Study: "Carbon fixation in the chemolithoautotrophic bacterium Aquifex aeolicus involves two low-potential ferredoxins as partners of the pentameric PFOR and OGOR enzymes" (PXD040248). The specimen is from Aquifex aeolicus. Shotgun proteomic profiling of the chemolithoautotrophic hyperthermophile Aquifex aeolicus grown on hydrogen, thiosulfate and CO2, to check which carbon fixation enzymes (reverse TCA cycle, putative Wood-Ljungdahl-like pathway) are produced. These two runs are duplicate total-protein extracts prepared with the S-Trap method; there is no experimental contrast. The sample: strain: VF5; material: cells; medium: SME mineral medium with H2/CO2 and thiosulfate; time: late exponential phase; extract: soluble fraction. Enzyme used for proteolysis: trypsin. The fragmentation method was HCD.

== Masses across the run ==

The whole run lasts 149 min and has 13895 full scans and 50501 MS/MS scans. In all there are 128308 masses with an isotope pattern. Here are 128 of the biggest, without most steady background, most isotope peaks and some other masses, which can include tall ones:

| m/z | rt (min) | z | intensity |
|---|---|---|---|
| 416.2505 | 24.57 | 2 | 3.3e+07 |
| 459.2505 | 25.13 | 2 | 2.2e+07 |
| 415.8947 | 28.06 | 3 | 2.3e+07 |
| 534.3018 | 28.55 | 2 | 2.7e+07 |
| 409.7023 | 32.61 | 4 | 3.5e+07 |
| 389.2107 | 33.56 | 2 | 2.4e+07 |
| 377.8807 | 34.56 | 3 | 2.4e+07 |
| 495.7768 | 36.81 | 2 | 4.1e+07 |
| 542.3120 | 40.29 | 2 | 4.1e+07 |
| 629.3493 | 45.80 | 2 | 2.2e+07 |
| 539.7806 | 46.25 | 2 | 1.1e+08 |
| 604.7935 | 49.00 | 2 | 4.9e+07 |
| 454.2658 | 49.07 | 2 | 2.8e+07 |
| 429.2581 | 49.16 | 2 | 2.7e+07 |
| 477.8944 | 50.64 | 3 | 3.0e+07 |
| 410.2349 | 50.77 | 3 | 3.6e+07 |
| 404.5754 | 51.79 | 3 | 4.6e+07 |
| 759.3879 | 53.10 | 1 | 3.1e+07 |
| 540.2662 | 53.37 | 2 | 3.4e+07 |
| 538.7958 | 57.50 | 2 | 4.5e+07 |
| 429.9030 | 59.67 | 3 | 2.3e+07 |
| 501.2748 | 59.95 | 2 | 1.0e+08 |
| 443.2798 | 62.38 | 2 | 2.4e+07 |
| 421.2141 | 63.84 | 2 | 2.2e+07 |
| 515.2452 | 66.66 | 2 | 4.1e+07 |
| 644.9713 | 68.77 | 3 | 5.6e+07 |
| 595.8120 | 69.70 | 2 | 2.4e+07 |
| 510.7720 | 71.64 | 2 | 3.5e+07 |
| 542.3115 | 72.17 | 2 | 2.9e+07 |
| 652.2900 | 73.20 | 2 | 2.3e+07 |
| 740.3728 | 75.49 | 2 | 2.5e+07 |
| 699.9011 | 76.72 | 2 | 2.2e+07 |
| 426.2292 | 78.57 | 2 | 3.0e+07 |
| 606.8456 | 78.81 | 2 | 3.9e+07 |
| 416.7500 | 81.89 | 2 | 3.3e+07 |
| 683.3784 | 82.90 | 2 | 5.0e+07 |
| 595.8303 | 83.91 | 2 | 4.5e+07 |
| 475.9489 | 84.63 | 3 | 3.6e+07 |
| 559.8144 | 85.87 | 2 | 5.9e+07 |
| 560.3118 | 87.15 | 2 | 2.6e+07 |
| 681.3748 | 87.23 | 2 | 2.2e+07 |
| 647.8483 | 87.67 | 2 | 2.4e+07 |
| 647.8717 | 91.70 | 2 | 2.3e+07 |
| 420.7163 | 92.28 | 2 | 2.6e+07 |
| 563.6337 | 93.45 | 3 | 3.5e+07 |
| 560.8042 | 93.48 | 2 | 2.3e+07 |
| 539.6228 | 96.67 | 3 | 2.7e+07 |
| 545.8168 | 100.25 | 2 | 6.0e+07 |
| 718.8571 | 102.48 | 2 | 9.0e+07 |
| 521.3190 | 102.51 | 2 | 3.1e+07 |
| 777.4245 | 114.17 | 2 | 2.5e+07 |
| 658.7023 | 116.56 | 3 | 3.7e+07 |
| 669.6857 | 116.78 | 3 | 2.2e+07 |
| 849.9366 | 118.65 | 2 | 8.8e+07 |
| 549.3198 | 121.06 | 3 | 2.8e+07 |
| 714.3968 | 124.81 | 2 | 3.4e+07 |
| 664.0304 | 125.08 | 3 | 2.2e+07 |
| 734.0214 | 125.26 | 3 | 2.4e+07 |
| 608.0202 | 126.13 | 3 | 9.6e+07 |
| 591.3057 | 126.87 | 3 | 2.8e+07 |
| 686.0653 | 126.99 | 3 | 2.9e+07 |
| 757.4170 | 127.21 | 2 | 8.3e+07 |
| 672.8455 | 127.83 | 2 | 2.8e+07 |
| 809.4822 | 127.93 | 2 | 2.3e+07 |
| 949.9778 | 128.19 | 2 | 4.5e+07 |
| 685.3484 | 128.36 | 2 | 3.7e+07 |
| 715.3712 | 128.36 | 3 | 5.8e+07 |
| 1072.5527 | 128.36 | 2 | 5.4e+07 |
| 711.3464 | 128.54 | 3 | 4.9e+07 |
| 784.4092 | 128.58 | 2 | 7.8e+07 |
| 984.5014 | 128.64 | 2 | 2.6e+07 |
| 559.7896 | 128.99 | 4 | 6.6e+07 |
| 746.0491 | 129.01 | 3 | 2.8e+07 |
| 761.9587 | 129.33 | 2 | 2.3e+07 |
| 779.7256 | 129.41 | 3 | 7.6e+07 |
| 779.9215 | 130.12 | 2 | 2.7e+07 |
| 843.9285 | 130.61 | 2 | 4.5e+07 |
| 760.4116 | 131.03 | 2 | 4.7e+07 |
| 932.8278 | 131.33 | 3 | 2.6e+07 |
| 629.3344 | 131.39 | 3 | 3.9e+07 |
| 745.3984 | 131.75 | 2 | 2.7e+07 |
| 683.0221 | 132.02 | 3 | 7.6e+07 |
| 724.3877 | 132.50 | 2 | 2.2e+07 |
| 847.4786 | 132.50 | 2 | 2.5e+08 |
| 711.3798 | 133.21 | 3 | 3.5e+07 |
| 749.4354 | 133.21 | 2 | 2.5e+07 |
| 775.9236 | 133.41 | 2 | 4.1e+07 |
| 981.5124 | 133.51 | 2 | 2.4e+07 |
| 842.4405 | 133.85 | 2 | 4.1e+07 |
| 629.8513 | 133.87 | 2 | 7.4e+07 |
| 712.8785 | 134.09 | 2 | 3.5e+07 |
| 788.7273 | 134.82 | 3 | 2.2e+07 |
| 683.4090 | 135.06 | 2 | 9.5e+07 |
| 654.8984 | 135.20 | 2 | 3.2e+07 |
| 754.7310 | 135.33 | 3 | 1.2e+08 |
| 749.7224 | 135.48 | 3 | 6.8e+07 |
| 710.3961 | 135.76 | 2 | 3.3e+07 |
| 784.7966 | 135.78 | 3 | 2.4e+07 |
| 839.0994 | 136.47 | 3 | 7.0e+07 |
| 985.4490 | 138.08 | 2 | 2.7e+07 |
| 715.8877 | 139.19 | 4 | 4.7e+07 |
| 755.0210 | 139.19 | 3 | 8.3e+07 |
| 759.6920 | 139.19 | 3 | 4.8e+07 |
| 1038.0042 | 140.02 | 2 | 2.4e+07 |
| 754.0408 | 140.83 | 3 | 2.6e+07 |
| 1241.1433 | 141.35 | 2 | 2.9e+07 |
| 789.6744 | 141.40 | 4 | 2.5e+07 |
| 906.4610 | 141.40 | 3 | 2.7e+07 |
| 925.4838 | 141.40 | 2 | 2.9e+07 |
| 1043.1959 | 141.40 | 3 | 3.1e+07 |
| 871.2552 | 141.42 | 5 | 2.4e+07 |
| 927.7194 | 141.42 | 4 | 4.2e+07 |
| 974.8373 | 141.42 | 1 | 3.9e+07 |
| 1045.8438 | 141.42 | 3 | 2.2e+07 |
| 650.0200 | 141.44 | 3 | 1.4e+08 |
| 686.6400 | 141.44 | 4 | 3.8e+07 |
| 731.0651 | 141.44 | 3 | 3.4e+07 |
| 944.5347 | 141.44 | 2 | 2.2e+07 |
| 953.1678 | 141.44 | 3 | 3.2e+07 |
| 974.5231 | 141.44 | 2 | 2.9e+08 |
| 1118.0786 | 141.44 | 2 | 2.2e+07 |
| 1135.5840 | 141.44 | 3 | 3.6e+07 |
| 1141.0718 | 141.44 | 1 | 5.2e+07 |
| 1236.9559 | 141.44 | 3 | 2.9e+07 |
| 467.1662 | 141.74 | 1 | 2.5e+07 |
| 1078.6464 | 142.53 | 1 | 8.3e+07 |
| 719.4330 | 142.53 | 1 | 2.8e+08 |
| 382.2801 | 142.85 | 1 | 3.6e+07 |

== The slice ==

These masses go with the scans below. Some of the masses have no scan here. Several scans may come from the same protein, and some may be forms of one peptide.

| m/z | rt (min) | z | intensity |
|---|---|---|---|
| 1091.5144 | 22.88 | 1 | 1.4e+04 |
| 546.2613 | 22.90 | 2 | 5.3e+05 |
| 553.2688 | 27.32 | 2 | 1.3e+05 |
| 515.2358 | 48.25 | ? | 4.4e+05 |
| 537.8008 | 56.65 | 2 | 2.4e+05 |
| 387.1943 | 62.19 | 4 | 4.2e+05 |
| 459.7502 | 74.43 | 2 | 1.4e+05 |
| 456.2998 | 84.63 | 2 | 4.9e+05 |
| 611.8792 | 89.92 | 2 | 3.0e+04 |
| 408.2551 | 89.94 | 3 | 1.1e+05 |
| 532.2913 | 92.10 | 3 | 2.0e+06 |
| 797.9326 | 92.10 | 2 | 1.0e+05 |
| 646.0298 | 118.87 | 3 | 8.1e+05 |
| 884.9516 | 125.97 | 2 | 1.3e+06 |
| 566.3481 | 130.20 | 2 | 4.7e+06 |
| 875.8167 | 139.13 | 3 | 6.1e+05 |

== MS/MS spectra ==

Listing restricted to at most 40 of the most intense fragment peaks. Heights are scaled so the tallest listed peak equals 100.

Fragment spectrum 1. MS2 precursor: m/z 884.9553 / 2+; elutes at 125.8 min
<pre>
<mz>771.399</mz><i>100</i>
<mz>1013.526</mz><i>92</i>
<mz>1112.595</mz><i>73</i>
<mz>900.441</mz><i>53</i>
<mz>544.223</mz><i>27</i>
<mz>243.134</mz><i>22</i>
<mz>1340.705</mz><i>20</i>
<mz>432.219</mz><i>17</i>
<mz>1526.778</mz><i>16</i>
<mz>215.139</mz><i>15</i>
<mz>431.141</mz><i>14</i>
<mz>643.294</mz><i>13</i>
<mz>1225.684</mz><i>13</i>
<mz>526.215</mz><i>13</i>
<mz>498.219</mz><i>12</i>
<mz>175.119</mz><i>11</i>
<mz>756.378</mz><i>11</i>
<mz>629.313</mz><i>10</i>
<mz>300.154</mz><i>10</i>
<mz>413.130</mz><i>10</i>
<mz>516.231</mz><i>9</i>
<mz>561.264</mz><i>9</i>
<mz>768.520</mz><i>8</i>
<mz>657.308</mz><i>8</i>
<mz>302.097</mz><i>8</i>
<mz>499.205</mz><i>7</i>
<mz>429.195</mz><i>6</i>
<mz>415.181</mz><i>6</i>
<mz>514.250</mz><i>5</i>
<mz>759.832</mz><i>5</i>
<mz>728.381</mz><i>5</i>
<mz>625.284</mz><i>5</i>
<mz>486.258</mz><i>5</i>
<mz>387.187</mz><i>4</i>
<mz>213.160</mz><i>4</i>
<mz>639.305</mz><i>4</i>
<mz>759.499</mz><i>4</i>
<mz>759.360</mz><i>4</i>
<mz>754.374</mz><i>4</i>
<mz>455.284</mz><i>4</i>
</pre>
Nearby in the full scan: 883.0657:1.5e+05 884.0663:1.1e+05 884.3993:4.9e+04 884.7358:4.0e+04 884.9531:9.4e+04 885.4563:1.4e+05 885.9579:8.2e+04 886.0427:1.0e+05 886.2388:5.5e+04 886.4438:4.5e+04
Proposed peptide: IEGEDIVLEPIEGAER (confidence 99%)
Identified fragments:
m/z 771.399: y7
m/z 1013.526: y9
m/z 1112.595: y10
m/z 900.441: y8
m/z 544.223: b5
m/z 243.134: b2
m/z 1340.705: y12
m/z 432.219: y4
m/z 1526.778: y14
m/z 215.139: a2
m/z 431.141: int(EGED)
m/z 1225.684: y11
m/z 526.215: b5-H2O
m/z 175.119: y1
m/z 756.378: b7
m/z 629.313: a6
m/z 300.154: b3
m/z 516.231: a5
m/z 561.264: y5
m/z 657.308: b6
m/z 302.097: int(GED)
m/z 429.195: b4
m/z 415.181: int(GEDI)
m/z 728.381: a7
m/z 213.160: int(IV)
m/z 754.374: y7-NH3
m/z 455.284: int(IVLE)

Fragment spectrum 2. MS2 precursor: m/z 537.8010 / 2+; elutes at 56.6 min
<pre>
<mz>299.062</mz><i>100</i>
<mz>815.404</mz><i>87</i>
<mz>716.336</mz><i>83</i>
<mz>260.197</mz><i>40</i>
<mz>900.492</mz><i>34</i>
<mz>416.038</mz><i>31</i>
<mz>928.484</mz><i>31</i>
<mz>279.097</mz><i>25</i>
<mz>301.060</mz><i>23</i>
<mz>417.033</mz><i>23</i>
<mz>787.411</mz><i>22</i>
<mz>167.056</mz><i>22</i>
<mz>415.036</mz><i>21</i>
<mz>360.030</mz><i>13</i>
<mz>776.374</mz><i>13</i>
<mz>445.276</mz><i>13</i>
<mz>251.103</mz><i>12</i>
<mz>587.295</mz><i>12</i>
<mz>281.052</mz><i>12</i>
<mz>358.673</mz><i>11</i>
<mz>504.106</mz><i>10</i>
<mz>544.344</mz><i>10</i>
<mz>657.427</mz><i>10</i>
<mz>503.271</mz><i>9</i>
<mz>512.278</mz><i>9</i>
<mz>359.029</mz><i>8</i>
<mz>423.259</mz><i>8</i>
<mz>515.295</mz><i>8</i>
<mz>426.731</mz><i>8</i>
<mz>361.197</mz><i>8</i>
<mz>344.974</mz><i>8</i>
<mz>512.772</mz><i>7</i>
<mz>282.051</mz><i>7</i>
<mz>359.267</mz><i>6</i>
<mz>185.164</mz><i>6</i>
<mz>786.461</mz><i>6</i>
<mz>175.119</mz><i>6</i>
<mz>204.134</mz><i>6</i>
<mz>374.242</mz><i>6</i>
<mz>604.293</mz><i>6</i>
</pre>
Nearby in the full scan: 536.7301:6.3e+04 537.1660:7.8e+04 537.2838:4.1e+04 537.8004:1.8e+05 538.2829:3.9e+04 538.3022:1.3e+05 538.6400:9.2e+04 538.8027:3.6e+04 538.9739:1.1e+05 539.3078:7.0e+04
Proposed peptide: RGFPEEVIK (confidence 98%)
Identified fragments:
m/z 815.404: b7
m/z 716.336: b6
m/z 260.197: y2
m/z 900.492: y8-H2O
m/z 928.484: b8
m/z 787.411: a7
m/z 587.295: b5
m/z 358.673: b6^2
m/z 361.197: b3
m/z 359.267: y3

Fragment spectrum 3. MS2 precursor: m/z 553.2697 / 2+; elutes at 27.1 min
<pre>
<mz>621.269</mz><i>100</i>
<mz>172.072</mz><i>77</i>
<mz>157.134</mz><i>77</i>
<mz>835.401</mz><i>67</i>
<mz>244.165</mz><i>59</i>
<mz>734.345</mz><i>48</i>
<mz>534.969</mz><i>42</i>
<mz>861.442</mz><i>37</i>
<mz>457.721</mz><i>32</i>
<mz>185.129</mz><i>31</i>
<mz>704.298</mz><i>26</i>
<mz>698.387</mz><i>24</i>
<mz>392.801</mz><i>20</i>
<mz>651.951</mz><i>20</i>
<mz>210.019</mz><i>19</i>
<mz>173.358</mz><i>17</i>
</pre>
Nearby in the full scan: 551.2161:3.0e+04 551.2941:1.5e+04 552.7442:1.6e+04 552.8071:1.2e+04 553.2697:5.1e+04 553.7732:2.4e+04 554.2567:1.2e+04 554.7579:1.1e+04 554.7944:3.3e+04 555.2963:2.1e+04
Proposed peptide: GNVTIGE(+14.02)NC(+57.02)K (confidence 35%)
Identified fragments:
m/z 621.269: y5
m/z 172.072: b2
m/z 835.401: y7
m/z 734.345: y6

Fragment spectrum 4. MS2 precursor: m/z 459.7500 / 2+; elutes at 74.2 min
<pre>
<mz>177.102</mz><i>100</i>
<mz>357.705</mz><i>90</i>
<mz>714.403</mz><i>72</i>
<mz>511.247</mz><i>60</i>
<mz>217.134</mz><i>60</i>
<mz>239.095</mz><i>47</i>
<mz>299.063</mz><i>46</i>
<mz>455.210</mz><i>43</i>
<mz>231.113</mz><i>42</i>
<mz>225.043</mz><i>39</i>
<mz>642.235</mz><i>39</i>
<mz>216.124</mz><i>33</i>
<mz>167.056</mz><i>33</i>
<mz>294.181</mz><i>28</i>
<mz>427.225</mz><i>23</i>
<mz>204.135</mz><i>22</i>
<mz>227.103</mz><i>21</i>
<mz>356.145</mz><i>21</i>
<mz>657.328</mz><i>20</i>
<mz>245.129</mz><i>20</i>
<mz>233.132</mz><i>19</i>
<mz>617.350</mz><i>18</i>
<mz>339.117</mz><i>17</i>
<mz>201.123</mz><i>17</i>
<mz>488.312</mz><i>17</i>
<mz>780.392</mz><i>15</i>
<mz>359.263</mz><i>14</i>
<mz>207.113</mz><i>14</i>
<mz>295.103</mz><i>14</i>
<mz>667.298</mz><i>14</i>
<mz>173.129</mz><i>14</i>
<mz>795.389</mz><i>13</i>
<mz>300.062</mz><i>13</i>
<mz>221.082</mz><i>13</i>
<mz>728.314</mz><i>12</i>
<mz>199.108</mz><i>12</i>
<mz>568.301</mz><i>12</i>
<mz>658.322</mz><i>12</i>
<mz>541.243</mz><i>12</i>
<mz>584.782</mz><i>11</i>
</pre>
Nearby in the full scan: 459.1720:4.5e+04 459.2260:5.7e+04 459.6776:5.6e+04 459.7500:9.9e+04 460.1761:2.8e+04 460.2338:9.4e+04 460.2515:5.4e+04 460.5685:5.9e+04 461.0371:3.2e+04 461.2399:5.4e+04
Proposed peptide: GFPEEVIK (confidence 80%)
Identified fragments:
m/z 177.102: a2
m/z 357.705: y6^2
m/z 714.403: y6
m/z 455.210: int(PEEV)
m/z 356.145: int(PEE)
m/z 617.350: y5
m/z 488.312: y4
m/z 359.263: y3
m/z 568.301: int(PEEVI)

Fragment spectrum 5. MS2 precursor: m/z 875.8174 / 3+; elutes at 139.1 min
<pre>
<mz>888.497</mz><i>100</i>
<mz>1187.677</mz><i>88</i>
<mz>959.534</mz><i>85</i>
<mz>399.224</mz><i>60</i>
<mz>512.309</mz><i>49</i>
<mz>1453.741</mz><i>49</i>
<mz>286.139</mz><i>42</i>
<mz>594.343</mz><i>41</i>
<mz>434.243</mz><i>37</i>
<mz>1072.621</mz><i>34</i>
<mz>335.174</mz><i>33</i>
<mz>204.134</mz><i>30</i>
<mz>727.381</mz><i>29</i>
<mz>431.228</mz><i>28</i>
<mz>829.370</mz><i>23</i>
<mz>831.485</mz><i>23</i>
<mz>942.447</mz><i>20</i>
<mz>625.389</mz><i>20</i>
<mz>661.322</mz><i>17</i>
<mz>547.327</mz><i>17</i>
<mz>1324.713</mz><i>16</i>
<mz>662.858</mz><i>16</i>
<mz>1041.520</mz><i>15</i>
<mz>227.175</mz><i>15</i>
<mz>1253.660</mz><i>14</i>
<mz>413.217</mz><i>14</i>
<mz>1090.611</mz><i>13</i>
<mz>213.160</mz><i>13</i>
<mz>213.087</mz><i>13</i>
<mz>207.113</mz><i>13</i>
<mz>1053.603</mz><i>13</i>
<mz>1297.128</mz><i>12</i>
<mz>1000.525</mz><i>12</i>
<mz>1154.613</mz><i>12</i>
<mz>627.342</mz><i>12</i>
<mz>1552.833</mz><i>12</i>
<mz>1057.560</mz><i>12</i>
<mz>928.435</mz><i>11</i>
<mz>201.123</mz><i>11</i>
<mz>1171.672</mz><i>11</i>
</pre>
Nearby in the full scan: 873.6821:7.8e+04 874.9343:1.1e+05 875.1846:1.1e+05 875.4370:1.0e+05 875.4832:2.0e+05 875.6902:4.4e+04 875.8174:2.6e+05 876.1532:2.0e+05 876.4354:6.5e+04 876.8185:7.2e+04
Proposed peptide: GDILILGDVNKDAEVLAGGNIIVMGK picked at isotope +1 (confidence 99%)
Identified fragments:
m/z 888.497: y9
m/z 959.534: y10
m/z 399.224: b4
m/z 512.309: b5
m/z 1453.741: b14
m/z 286.139: b3
m/z 434.243: y4
m/z 1072.621: y11
m/z 335.174: y3
m/z 204.134: y2
m/z 727.381: b14^2
m/z 831.485: y8
m/z 625.389: b6
m/z 547.327: y5
m/z 1324.713: b13
m/z 662.858: b13^2
m/z 227.175: int(IL)
m/z 1253.660: b12
m/z 213.160: int(VL)
m/z 1000.525: y20^2
m/z 627.342: b12^2
m/z 1552.833: b15
m/z 1171.672: y12

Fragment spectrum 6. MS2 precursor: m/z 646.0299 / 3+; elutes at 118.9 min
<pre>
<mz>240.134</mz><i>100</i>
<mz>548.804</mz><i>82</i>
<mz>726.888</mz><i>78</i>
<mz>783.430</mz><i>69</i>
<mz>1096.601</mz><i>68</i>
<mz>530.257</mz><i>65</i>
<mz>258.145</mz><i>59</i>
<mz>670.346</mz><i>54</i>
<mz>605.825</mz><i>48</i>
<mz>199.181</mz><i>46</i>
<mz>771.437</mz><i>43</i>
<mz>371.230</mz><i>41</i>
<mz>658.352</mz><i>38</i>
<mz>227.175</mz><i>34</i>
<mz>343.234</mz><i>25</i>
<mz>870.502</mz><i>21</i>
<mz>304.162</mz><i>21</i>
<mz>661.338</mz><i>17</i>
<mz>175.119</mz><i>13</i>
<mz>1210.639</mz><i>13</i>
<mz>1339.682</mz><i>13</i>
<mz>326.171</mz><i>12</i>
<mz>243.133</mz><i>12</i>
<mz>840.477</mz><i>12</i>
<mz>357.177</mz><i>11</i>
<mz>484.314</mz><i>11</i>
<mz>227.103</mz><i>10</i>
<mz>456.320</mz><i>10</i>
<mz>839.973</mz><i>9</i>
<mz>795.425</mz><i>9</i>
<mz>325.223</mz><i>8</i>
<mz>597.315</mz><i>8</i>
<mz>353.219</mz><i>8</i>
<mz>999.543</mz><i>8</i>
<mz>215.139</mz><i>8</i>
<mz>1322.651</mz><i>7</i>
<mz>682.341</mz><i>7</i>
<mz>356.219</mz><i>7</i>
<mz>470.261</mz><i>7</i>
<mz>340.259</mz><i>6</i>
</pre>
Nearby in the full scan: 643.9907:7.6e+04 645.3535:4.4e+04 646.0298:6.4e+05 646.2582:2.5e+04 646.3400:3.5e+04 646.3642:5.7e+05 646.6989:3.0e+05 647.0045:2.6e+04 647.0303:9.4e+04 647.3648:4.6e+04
Proposed peptide: GSLIILENPEVLKPEER (confidence 99%)
Identified fragments:
m/z 240.134: b3-H2O
m/z 548.804: y9^2
m/z 726.888: y12^2
m/z 783.430: y13^2
m/z 1096.601: y9
m/z 530.257: y4
m/z 258.145: b3
m/z 670.346: y11^2
m/z 605.825: y10^2
m/z 199.181: int(LI-CO)
m/z 771.437: y6
m/z 371.230: b4
m/z 658.352: y5
m/z 227.175: int(LI)
m/z 343.234: a4
m/z 870.502: y7
m/z 304.162: y2
m/z 661.338: y11-H2O^2
m/z 175.119: y1
m/z 1210.639: y10
m/z 1339.682: y11
m/z 326.171: int(PEV)
m/z 243.133: int(LE)
m/z 840.477: b8
m/z 357.177: int(LEN)
m/z 484.314: b5
m/z 227.103: int(PE)
m/z 456.320: a5
m/z 839.973: y14^2
m/z 597.315: y10-NH3^2
m/z 353.219: b4-H2O
m/z 999.543: y8
m/z 215.139: int(LE-CO)
m/z 1322.651: y11-NH3
m/z 356.219: int(ILE)
m/z 470.261: int(ILEN)
m/z 340.259: int(LII)

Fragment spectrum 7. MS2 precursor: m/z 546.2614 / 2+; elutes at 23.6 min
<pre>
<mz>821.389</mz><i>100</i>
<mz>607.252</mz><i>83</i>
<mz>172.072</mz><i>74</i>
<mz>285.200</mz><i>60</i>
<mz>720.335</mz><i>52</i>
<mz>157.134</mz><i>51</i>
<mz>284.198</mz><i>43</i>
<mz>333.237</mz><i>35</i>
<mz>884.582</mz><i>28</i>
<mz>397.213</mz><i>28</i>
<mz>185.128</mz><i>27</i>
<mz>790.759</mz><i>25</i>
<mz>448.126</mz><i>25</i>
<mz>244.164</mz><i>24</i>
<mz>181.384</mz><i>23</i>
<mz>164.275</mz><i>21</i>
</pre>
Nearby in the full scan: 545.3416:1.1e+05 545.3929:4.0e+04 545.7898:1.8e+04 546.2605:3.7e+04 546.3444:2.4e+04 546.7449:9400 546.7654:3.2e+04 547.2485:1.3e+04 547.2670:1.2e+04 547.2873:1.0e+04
Proposed peptide: GNVTIGENC(+57.02)K (confidence 90%)
Identified fragments:
m/z 821.389: y7
m/z 607.252: y5
m/z 172.072: b2
m/z 720.335: y6

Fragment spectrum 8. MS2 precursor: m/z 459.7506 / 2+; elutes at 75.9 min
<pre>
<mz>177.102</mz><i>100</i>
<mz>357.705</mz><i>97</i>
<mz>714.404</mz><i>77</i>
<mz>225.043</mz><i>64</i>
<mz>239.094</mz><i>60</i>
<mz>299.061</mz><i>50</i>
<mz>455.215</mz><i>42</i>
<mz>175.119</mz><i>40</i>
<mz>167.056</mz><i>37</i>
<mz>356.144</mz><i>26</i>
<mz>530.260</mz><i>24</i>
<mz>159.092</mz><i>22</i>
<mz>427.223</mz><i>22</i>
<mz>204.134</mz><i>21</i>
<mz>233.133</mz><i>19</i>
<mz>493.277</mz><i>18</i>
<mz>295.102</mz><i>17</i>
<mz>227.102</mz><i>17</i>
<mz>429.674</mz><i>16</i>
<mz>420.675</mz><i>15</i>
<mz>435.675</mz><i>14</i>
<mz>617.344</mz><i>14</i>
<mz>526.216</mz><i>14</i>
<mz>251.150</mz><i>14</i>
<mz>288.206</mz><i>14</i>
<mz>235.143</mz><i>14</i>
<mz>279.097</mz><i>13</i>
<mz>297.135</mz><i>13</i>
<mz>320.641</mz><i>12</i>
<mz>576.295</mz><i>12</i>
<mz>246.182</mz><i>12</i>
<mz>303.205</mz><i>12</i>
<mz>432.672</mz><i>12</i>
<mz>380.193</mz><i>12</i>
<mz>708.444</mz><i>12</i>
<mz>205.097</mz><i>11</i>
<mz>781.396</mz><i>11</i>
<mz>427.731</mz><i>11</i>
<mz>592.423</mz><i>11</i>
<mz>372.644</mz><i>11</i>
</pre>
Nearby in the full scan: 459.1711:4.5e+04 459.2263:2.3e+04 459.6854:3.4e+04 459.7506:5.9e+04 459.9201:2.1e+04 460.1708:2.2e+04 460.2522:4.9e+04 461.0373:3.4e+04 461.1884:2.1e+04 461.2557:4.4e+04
Proposed peptide: no confident match

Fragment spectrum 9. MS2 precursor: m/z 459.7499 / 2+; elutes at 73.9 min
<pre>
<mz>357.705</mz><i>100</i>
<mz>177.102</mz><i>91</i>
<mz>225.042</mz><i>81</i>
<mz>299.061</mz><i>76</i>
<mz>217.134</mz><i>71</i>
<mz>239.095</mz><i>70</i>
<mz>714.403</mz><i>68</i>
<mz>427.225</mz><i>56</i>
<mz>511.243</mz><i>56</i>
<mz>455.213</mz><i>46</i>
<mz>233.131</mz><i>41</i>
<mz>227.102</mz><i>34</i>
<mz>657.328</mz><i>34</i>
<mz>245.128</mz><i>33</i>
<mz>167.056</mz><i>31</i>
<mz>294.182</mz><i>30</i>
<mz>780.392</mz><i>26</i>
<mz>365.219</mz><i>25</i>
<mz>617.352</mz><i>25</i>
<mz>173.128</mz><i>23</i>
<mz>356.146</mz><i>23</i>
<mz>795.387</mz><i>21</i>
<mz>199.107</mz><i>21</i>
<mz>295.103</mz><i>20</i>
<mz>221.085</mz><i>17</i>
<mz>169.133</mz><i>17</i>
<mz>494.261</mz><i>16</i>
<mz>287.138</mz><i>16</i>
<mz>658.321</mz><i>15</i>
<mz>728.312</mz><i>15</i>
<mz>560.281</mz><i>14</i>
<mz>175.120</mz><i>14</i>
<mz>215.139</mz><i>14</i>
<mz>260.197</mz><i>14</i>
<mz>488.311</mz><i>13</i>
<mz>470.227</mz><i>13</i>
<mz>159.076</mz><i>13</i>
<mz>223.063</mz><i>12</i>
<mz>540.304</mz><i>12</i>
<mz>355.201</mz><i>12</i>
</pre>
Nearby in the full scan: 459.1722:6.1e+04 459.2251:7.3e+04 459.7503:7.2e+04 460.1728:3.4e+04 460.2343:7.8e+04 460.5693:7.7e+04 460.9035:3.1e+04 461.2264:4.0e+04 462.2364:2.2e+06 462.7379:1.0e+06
Proposed peptide: GFPEEVIK (confidence 80%)
Identified fragments:
m/z 357.705: y6^2
m/z 177.102: a2
m/z 714.403: y6
m/z 455.213: int(PEEV)
m/z 617.352: y5
m/z 356.146: int(PEE)
m/z 260.197: y2
m/z 488.311: y4

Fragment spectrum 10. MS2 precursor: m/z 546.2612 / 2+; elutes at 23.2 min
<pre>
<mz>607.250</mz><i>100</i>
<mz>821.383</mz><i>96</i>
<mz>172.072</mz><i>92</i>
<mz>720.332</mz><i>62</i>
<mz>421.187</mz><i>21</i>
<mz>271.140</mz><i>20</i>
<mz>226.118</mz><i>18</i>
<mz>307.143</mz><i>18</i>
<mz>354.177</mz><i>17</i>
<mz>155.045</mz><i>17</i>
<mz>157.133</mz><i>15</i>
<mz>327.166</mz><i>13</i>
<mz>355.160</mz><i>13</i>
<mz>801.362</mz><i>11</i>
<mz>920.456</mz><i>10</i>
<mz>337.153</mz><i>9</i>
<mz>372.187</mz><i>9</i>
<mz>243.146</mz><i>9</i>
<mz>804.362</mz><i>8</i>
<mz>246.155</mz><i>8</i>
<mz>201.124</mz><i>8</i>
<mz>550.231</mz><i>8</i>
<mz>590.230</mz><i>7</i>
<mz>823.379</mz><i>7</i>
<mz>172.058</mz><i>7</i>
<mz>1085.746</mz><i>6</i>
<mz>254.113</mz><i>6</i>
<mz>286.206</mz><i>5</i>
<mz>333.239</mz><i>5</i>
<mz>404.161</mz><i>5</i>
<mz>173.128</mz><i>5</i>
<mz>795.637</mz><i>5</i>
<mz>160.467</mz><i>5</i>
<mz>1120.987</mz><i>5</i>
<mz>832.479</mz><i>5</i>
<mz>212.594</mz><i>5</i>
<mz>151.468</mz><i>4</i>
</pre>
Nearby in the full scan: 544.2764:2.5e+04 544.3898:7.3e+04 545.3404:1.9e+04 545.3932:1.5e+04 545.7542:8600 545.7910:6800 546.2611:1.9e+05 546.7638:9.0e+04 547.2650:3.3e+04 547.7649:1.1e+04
The same precursor as scan 7 and at about the same time. Recurring here: scan 7's b2, y5, y6 and y7.
Proposed peptide: GNVTIGENC(+57.02)K (confidence 99%)
Identified fragments:
m/z 607.250: y5
m/z 821.383: y7
m/z 172.072: b2
m/z 720.332: y6
m/z 421.187: y3
m/z 271.140: b3
m/z 307.143: y2
m/z 354.177: b4-H2O
m/z 155.045: b2-NH3
m/z 355.160: b4-NH3
m/z 920.456: y8
m/z 372.187: b4
m/z 243.146: a3
m/z 804.362: y7-NH3
m/z 201.124: int(VT)
m/z 550.231: y4
m/z 590.230: y5-NH3
m/z 254.113: b3-NH3
m/z 404.161: y3-NH3
m/z 173.128: int(VT-CO)

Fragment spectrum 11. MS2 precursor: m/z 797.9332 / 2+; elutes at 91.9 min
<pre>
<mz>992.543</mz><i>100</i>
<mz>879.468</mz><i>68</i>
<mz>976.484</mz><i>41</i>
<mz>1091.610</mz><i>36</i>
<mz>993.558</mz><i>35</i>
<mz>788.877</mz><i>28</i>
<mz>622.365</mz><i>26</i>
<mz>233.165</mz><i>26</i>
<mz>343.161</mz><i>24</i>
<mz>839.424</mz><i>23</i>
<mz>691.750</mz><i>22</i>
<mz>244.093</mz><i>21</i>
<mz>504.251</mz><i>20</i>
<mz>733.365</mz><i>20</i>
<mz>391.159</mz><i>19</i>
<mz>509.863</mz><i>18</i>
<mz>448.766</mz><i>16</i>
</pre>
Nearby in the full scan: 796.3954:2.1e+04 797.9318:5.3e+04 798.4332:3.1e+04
Proposed peptide: IFDGAVIGEAPQHLK (confidence 90%)
Identified fragments:
m/z 992.543: y9
m/z 879.468: y8
m/z 1091.610: y10
m/z 622.365: y5
m/z 233.165: a2
m/z 343.161: int(DGAV)
m/z 244.093: int(DGA)
m/z 504.251: b5
m/z 391.159: int(FDGA)

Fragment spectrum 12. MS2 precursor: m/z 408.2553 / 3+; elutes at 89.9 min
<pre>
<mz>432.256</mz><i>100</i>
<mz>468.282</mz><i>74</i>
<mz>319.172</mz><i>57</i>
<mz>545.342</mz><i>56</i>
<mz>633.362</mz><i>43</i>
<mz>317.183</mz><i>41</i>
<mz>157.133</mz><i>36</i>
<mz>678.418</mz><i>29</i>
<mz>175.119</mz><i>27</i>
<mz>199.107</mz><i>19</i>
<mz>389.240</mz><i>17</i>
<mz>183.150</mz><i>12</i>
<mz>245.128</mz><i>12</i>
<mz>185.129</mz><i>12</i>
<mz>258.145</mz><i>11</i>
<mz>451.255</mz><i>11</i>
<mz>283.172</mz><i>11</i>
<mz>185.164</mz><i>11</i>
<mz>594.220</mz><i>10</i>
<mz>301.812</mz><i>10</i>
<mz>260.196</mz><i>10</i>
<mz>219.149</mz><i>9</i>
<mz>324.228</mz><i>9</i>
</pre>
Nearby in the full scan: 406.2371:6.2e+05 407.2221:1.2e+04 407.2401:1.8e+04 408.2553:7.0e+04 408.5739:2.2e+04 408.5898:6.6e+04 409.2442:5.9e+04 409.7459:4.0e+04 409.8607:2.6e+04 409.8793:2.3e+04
Proposed peptide: KEPLPLLLGSR (confidence 99%)
Identified fragments:
m/z 432.256: y4
m/z 468.282: b4
m/z 319.172: y3
m/z 545.342: y5
m/z 678.418: b6
m/z 175.119: y1
m/z 245.128: y2-NH3
m/z 258.145: b2
m/z 451.255: b4-NH3
m/z 283.172: b5^2
m/z 324.228: int(LPL)

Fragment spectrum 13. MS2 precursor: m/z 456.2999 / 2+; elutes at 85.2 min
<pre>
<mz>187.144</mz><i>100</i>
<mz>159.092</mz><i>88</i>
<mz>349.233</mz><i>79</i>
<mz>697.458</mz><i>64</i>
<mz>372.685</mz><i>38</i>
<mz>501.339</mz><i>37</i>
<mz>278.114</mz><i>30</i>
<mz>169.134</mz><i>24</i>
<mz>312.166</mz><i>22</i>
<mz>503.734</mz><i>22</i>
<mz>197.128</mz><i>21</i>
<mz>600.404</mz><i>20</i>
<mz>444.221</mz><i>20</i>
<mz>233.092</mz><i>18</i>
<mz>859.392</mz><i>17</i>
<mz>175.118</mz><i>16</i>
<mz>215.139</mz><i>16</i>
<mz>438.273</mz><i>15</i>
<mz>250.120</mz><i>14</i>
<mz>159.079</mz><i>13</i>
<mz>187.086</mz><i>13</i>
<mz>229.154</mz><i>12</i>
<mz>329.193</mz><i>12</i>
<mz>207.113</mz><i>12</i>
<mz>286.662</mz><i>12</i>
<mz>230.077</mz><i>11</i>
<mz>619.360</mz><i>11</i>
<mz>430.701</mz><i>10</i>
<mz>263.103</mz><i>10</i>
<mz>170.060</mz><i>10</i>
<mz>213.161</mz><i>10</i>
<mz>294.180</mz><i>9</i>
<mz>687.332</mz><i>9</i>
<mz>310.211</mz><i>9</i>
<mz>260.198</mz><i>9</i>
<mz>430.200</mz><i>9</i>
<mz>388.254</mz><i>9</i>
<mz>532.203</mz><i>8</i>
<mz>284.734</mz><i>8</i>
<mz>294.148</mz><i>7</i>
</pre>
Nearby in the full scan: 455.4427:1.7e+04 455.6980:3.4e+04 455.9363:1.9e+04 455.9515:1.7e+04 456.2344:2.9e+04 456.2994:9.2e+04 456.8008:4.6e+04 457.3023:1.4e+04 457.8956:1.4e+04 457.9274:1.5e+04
Proposed peptide: TLPVIQIK (confidence 99%)
Identified fragments:
m/z 187.144: a2
m/z 349.233: y6^2
m/z 697.458: y6
m/z 501.339: y4
m/z 197.128: b2-H2O
m/z 600.404: y5
m/z 215.139: b2
m/z 438.273: int(PVIQ)
m/z 213.161: int(VI)
m/z 294.180: b3-H2O
m/z 310.211: int(LPV)
m/z 260.198: y2
m/z 388.254: y3

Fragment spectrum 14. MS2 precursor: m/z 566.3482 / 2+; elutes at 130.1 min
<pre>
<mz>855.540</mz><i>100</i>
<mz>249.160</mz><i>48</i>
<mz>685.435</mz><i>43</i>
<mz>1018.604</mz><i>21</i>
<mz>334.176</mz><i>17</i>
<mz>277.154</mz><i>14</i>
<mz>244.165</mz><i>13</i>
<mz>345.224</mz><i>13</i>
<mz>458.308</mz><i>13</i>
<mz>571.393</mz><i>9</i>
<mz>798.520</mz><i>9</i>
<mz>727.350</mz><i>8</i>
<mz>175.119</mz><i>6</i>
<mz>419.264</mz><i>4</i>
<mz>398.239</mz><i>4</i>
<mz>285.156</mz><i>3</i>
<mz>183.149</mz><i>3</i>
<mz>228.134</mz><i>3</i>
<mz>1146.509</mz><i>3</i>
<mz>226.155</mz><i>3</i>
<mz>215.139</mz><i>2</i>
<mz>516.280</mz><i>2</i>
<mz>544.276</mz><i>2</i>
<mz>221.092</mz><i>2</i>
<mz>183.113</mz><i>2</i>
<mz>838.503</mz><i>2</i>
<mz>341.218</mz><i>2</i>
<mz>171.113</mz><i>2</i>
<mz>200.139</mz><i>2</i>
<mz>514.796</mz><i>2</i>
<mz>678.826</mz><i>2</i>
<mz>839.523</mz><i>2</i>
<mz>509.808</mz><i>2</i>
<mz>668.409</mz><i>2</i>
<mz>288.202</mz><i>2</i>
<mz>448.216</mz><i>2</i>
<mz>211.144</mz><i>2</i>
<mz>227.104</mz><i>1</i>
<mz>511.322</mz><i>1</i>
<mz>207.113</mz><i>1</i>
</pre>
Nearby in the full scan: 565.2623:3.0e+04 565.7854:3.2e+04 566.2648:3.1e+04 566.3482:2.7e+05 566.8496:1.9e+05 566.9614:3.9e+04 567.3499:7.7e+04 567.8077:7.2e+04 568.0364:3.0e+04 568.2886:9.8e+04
Proposed peptide: LYGINIIGLR (confidence 99%)
Identified fragments:
m/z 855.540: y8
m/z 249.160: a2
m/z 685.435: y6
m/z 1018.604: y9
m/z 334.176: b3
m/z 277.154: b2
m/z 345.224: y3
m/z 458.308: y4
m/z 571.393: y5
m/z 798.520: y7
m/z 175.119: y1
m/z 398.239: int(GINI)
m/z 285.156: int(GIN)
m/z 228.134: int(IN)
m/z 544.276: b5-NH3
m/z 221.092: int(YG)
m/z 341.218: int(INI)
m/z 171.113: int(GI)
m/z 200.139: int(IN-CO)
m/z 509.808: y9^2
m/z 668.409: y6-NH3
m/z 288.202: y2
m/z 448.216: int(YGIN)

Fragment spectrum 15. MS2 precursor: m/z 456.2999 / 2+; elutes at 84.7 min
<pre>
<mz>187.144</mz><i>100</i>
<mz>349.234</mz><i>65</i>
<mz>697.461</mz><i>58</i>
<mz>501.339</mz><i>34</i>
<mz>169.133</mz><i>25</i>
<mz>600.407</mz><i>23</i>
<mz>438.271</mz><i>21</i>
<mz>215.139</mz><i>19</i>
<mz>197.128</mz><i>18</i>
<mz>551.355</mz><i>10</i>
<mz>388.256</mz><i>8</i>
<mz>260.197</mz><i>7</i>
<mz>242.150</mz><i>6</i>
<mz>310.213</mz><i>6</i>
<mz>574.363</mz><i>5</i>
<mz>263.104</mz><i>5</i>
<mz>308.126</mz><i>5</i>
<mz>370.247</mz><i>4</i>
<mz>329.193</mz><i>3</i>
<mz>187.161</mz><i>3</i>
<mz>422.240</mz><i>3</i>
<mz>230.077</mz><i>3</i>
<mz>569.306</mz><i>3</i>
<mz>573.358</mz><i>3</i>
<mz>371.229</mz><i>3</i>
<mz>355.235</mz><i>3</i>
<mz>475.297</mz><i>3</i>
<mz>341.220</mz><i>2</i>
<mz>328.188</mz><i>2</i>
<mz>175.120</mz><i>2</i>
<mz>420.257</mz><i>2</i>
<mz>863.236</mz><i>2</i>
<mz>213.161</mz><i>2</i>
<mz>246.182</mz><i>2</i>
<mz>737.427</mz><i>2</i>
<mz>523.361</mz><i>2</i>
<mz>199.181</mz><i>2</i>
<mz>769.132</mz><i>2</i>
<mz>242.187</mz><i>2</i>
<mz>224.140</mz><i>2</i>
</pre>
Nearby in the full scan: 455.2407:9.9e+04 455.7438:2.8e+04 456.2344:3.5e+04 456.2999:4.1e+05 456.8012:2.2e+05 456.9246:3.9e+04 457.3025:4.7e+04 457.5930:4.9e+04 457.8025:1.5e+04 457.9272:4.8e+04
The same precursor as scan 13 and at about the same time. The peaks in common include scan 13's b2, y2, y3, y4, y5, y6 and y6^2.
Proposed peptide: TLPVIQIK (confidence 99%)
Identified fragments:
m/z 187.144: a2
m/z 349.234: y6^2
m/z 697.461: y6
m/z 501.339: y4
m/z 600.407: y5
m/z 438.271: int(PVIQ)
m/z 215.139: b2
m/z 197.128: b2-H2O
m/z 551.355: int(PVIQI)
m/z 388.256: y3
m/z 260.197: y2
m/z 242.150: int(IQ)
m/z 310.213: int(LPV)
m/z 370.247: y3-H2O
m/z 371.229: y3-NH3
m/z 355.235: int(IQI)
m/z 341.220: int(VIQ)
m/z 213.161: int(VI)
m/z 242.187: y2-H2O

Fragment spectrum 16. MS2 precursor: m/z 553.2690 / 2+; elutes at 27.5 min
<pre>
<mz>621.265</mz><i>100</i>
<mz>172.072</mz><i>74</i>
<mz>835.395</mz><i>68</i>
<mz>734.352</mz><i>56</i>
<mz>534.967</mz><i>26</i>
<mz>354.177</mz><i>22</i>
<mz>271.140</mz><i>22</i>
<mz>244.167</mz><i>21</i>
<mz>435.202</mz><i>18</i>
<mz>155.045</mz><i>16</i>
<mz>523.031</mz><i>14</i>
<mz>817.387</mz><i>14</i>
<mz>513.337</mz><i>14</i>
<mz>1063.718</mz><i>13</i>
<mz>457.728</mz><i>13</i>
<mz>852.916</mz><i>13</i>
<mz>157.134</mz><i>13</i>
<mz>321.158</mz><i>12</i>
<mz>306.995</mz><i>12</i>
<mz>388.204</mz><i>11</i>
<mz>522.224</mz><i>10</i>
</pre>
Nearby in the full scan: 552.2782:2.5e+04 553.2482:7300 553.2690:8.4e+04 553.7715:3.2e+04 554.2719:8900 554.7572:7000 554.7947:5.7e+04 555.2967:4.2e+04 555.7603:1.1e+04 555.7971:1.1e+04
Compared with scan 7, the neutral mass is about 14.02 Da heavier. Shared peaks include scan 7's b2. Moved by the same mass: that scan's y5 to 621.265, y6 to 734.352, y7 to 835.395.
Proposed peptide: GNVTIGENC(+71.04)K (confidence 75%)
Identified fragments:
m/z 621.265: y5
m/z 172.072: b2
m/z 835.395: y7
m/z 734.352: y6
m/z 354.177: b4-H2O
m/z 271.140: b3
m/z 435.202: y3
m/z 155.045: b2-NH3
m/z 817.387: y7-H2O
m/z 321.158: y2

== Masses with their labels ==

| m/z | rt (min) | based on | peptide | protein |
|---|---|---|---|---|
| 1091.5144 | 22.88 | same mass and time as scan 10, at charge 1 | GNVTIGENC(+57.02)K | lpxA |
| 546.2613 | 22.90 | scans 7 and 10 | GNVTIGENC(+57.02)K | lpxA |
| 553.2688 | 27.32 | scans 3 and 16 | GNVTIGENC(+71.04)K (uncertain) | lpxA, if the peptide is right |
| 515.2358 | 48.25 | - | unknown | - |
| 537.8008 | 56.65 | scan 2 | RGFPEEVIK | lpxA |
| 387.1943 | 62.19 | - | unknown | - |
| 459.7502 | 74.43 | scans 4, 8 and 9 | GFPEEVIK (uncertain) | lpxA, if the peptide is right |
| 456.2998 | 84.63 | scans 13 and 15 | TLPVIQIK | minC |
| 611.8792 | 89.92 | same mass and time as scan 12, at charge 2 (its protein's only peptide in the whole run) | KEPLPLLLGSR | lpxB (rests on one peptide) |
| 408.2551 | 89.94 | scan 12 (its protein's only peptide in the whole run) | KEPLPLLLGSR | lpxB (rests on one peptide) |
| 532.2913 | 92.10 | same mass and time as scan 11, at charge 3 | IFDGAVIGEAPQHLK | lpxA |
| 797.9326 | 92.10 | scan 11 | IFDGAVIGEAPQHLK | lpxA |
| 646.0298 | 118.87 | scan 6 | GSLIILENPEVLKPEER | minC |
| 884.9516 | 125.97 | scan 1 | IEGEDIVLEPIEGAER | minC |
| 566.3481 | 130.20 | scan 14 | LYGINIIGLR | lpxA |
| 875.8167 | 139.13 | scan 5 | GDILILGDVNKDAEVLAGGNIIVMGK picked at isotope +1 | minC |

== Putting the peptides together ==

- Scans 1, 5, 6, 13 and 15: 4 peptides of Probable septum site-determining protein MinC (minC, O67034). These scans cover residues 8-15, 40-56, 103-128 and 180-195 of its 201 residues.
- Scans 2, 7, 10, 11 and 14: 4 peptides of Acyl-[acyl-carrier-protein]--UDP-N-acetylglucosamine O-acyltransferase (lpxA, O66862). These scans cover residues 47-71, 189-198 and 200-208 of its 261 residues. Scans 3, 4, 9 and 16 may belong here too.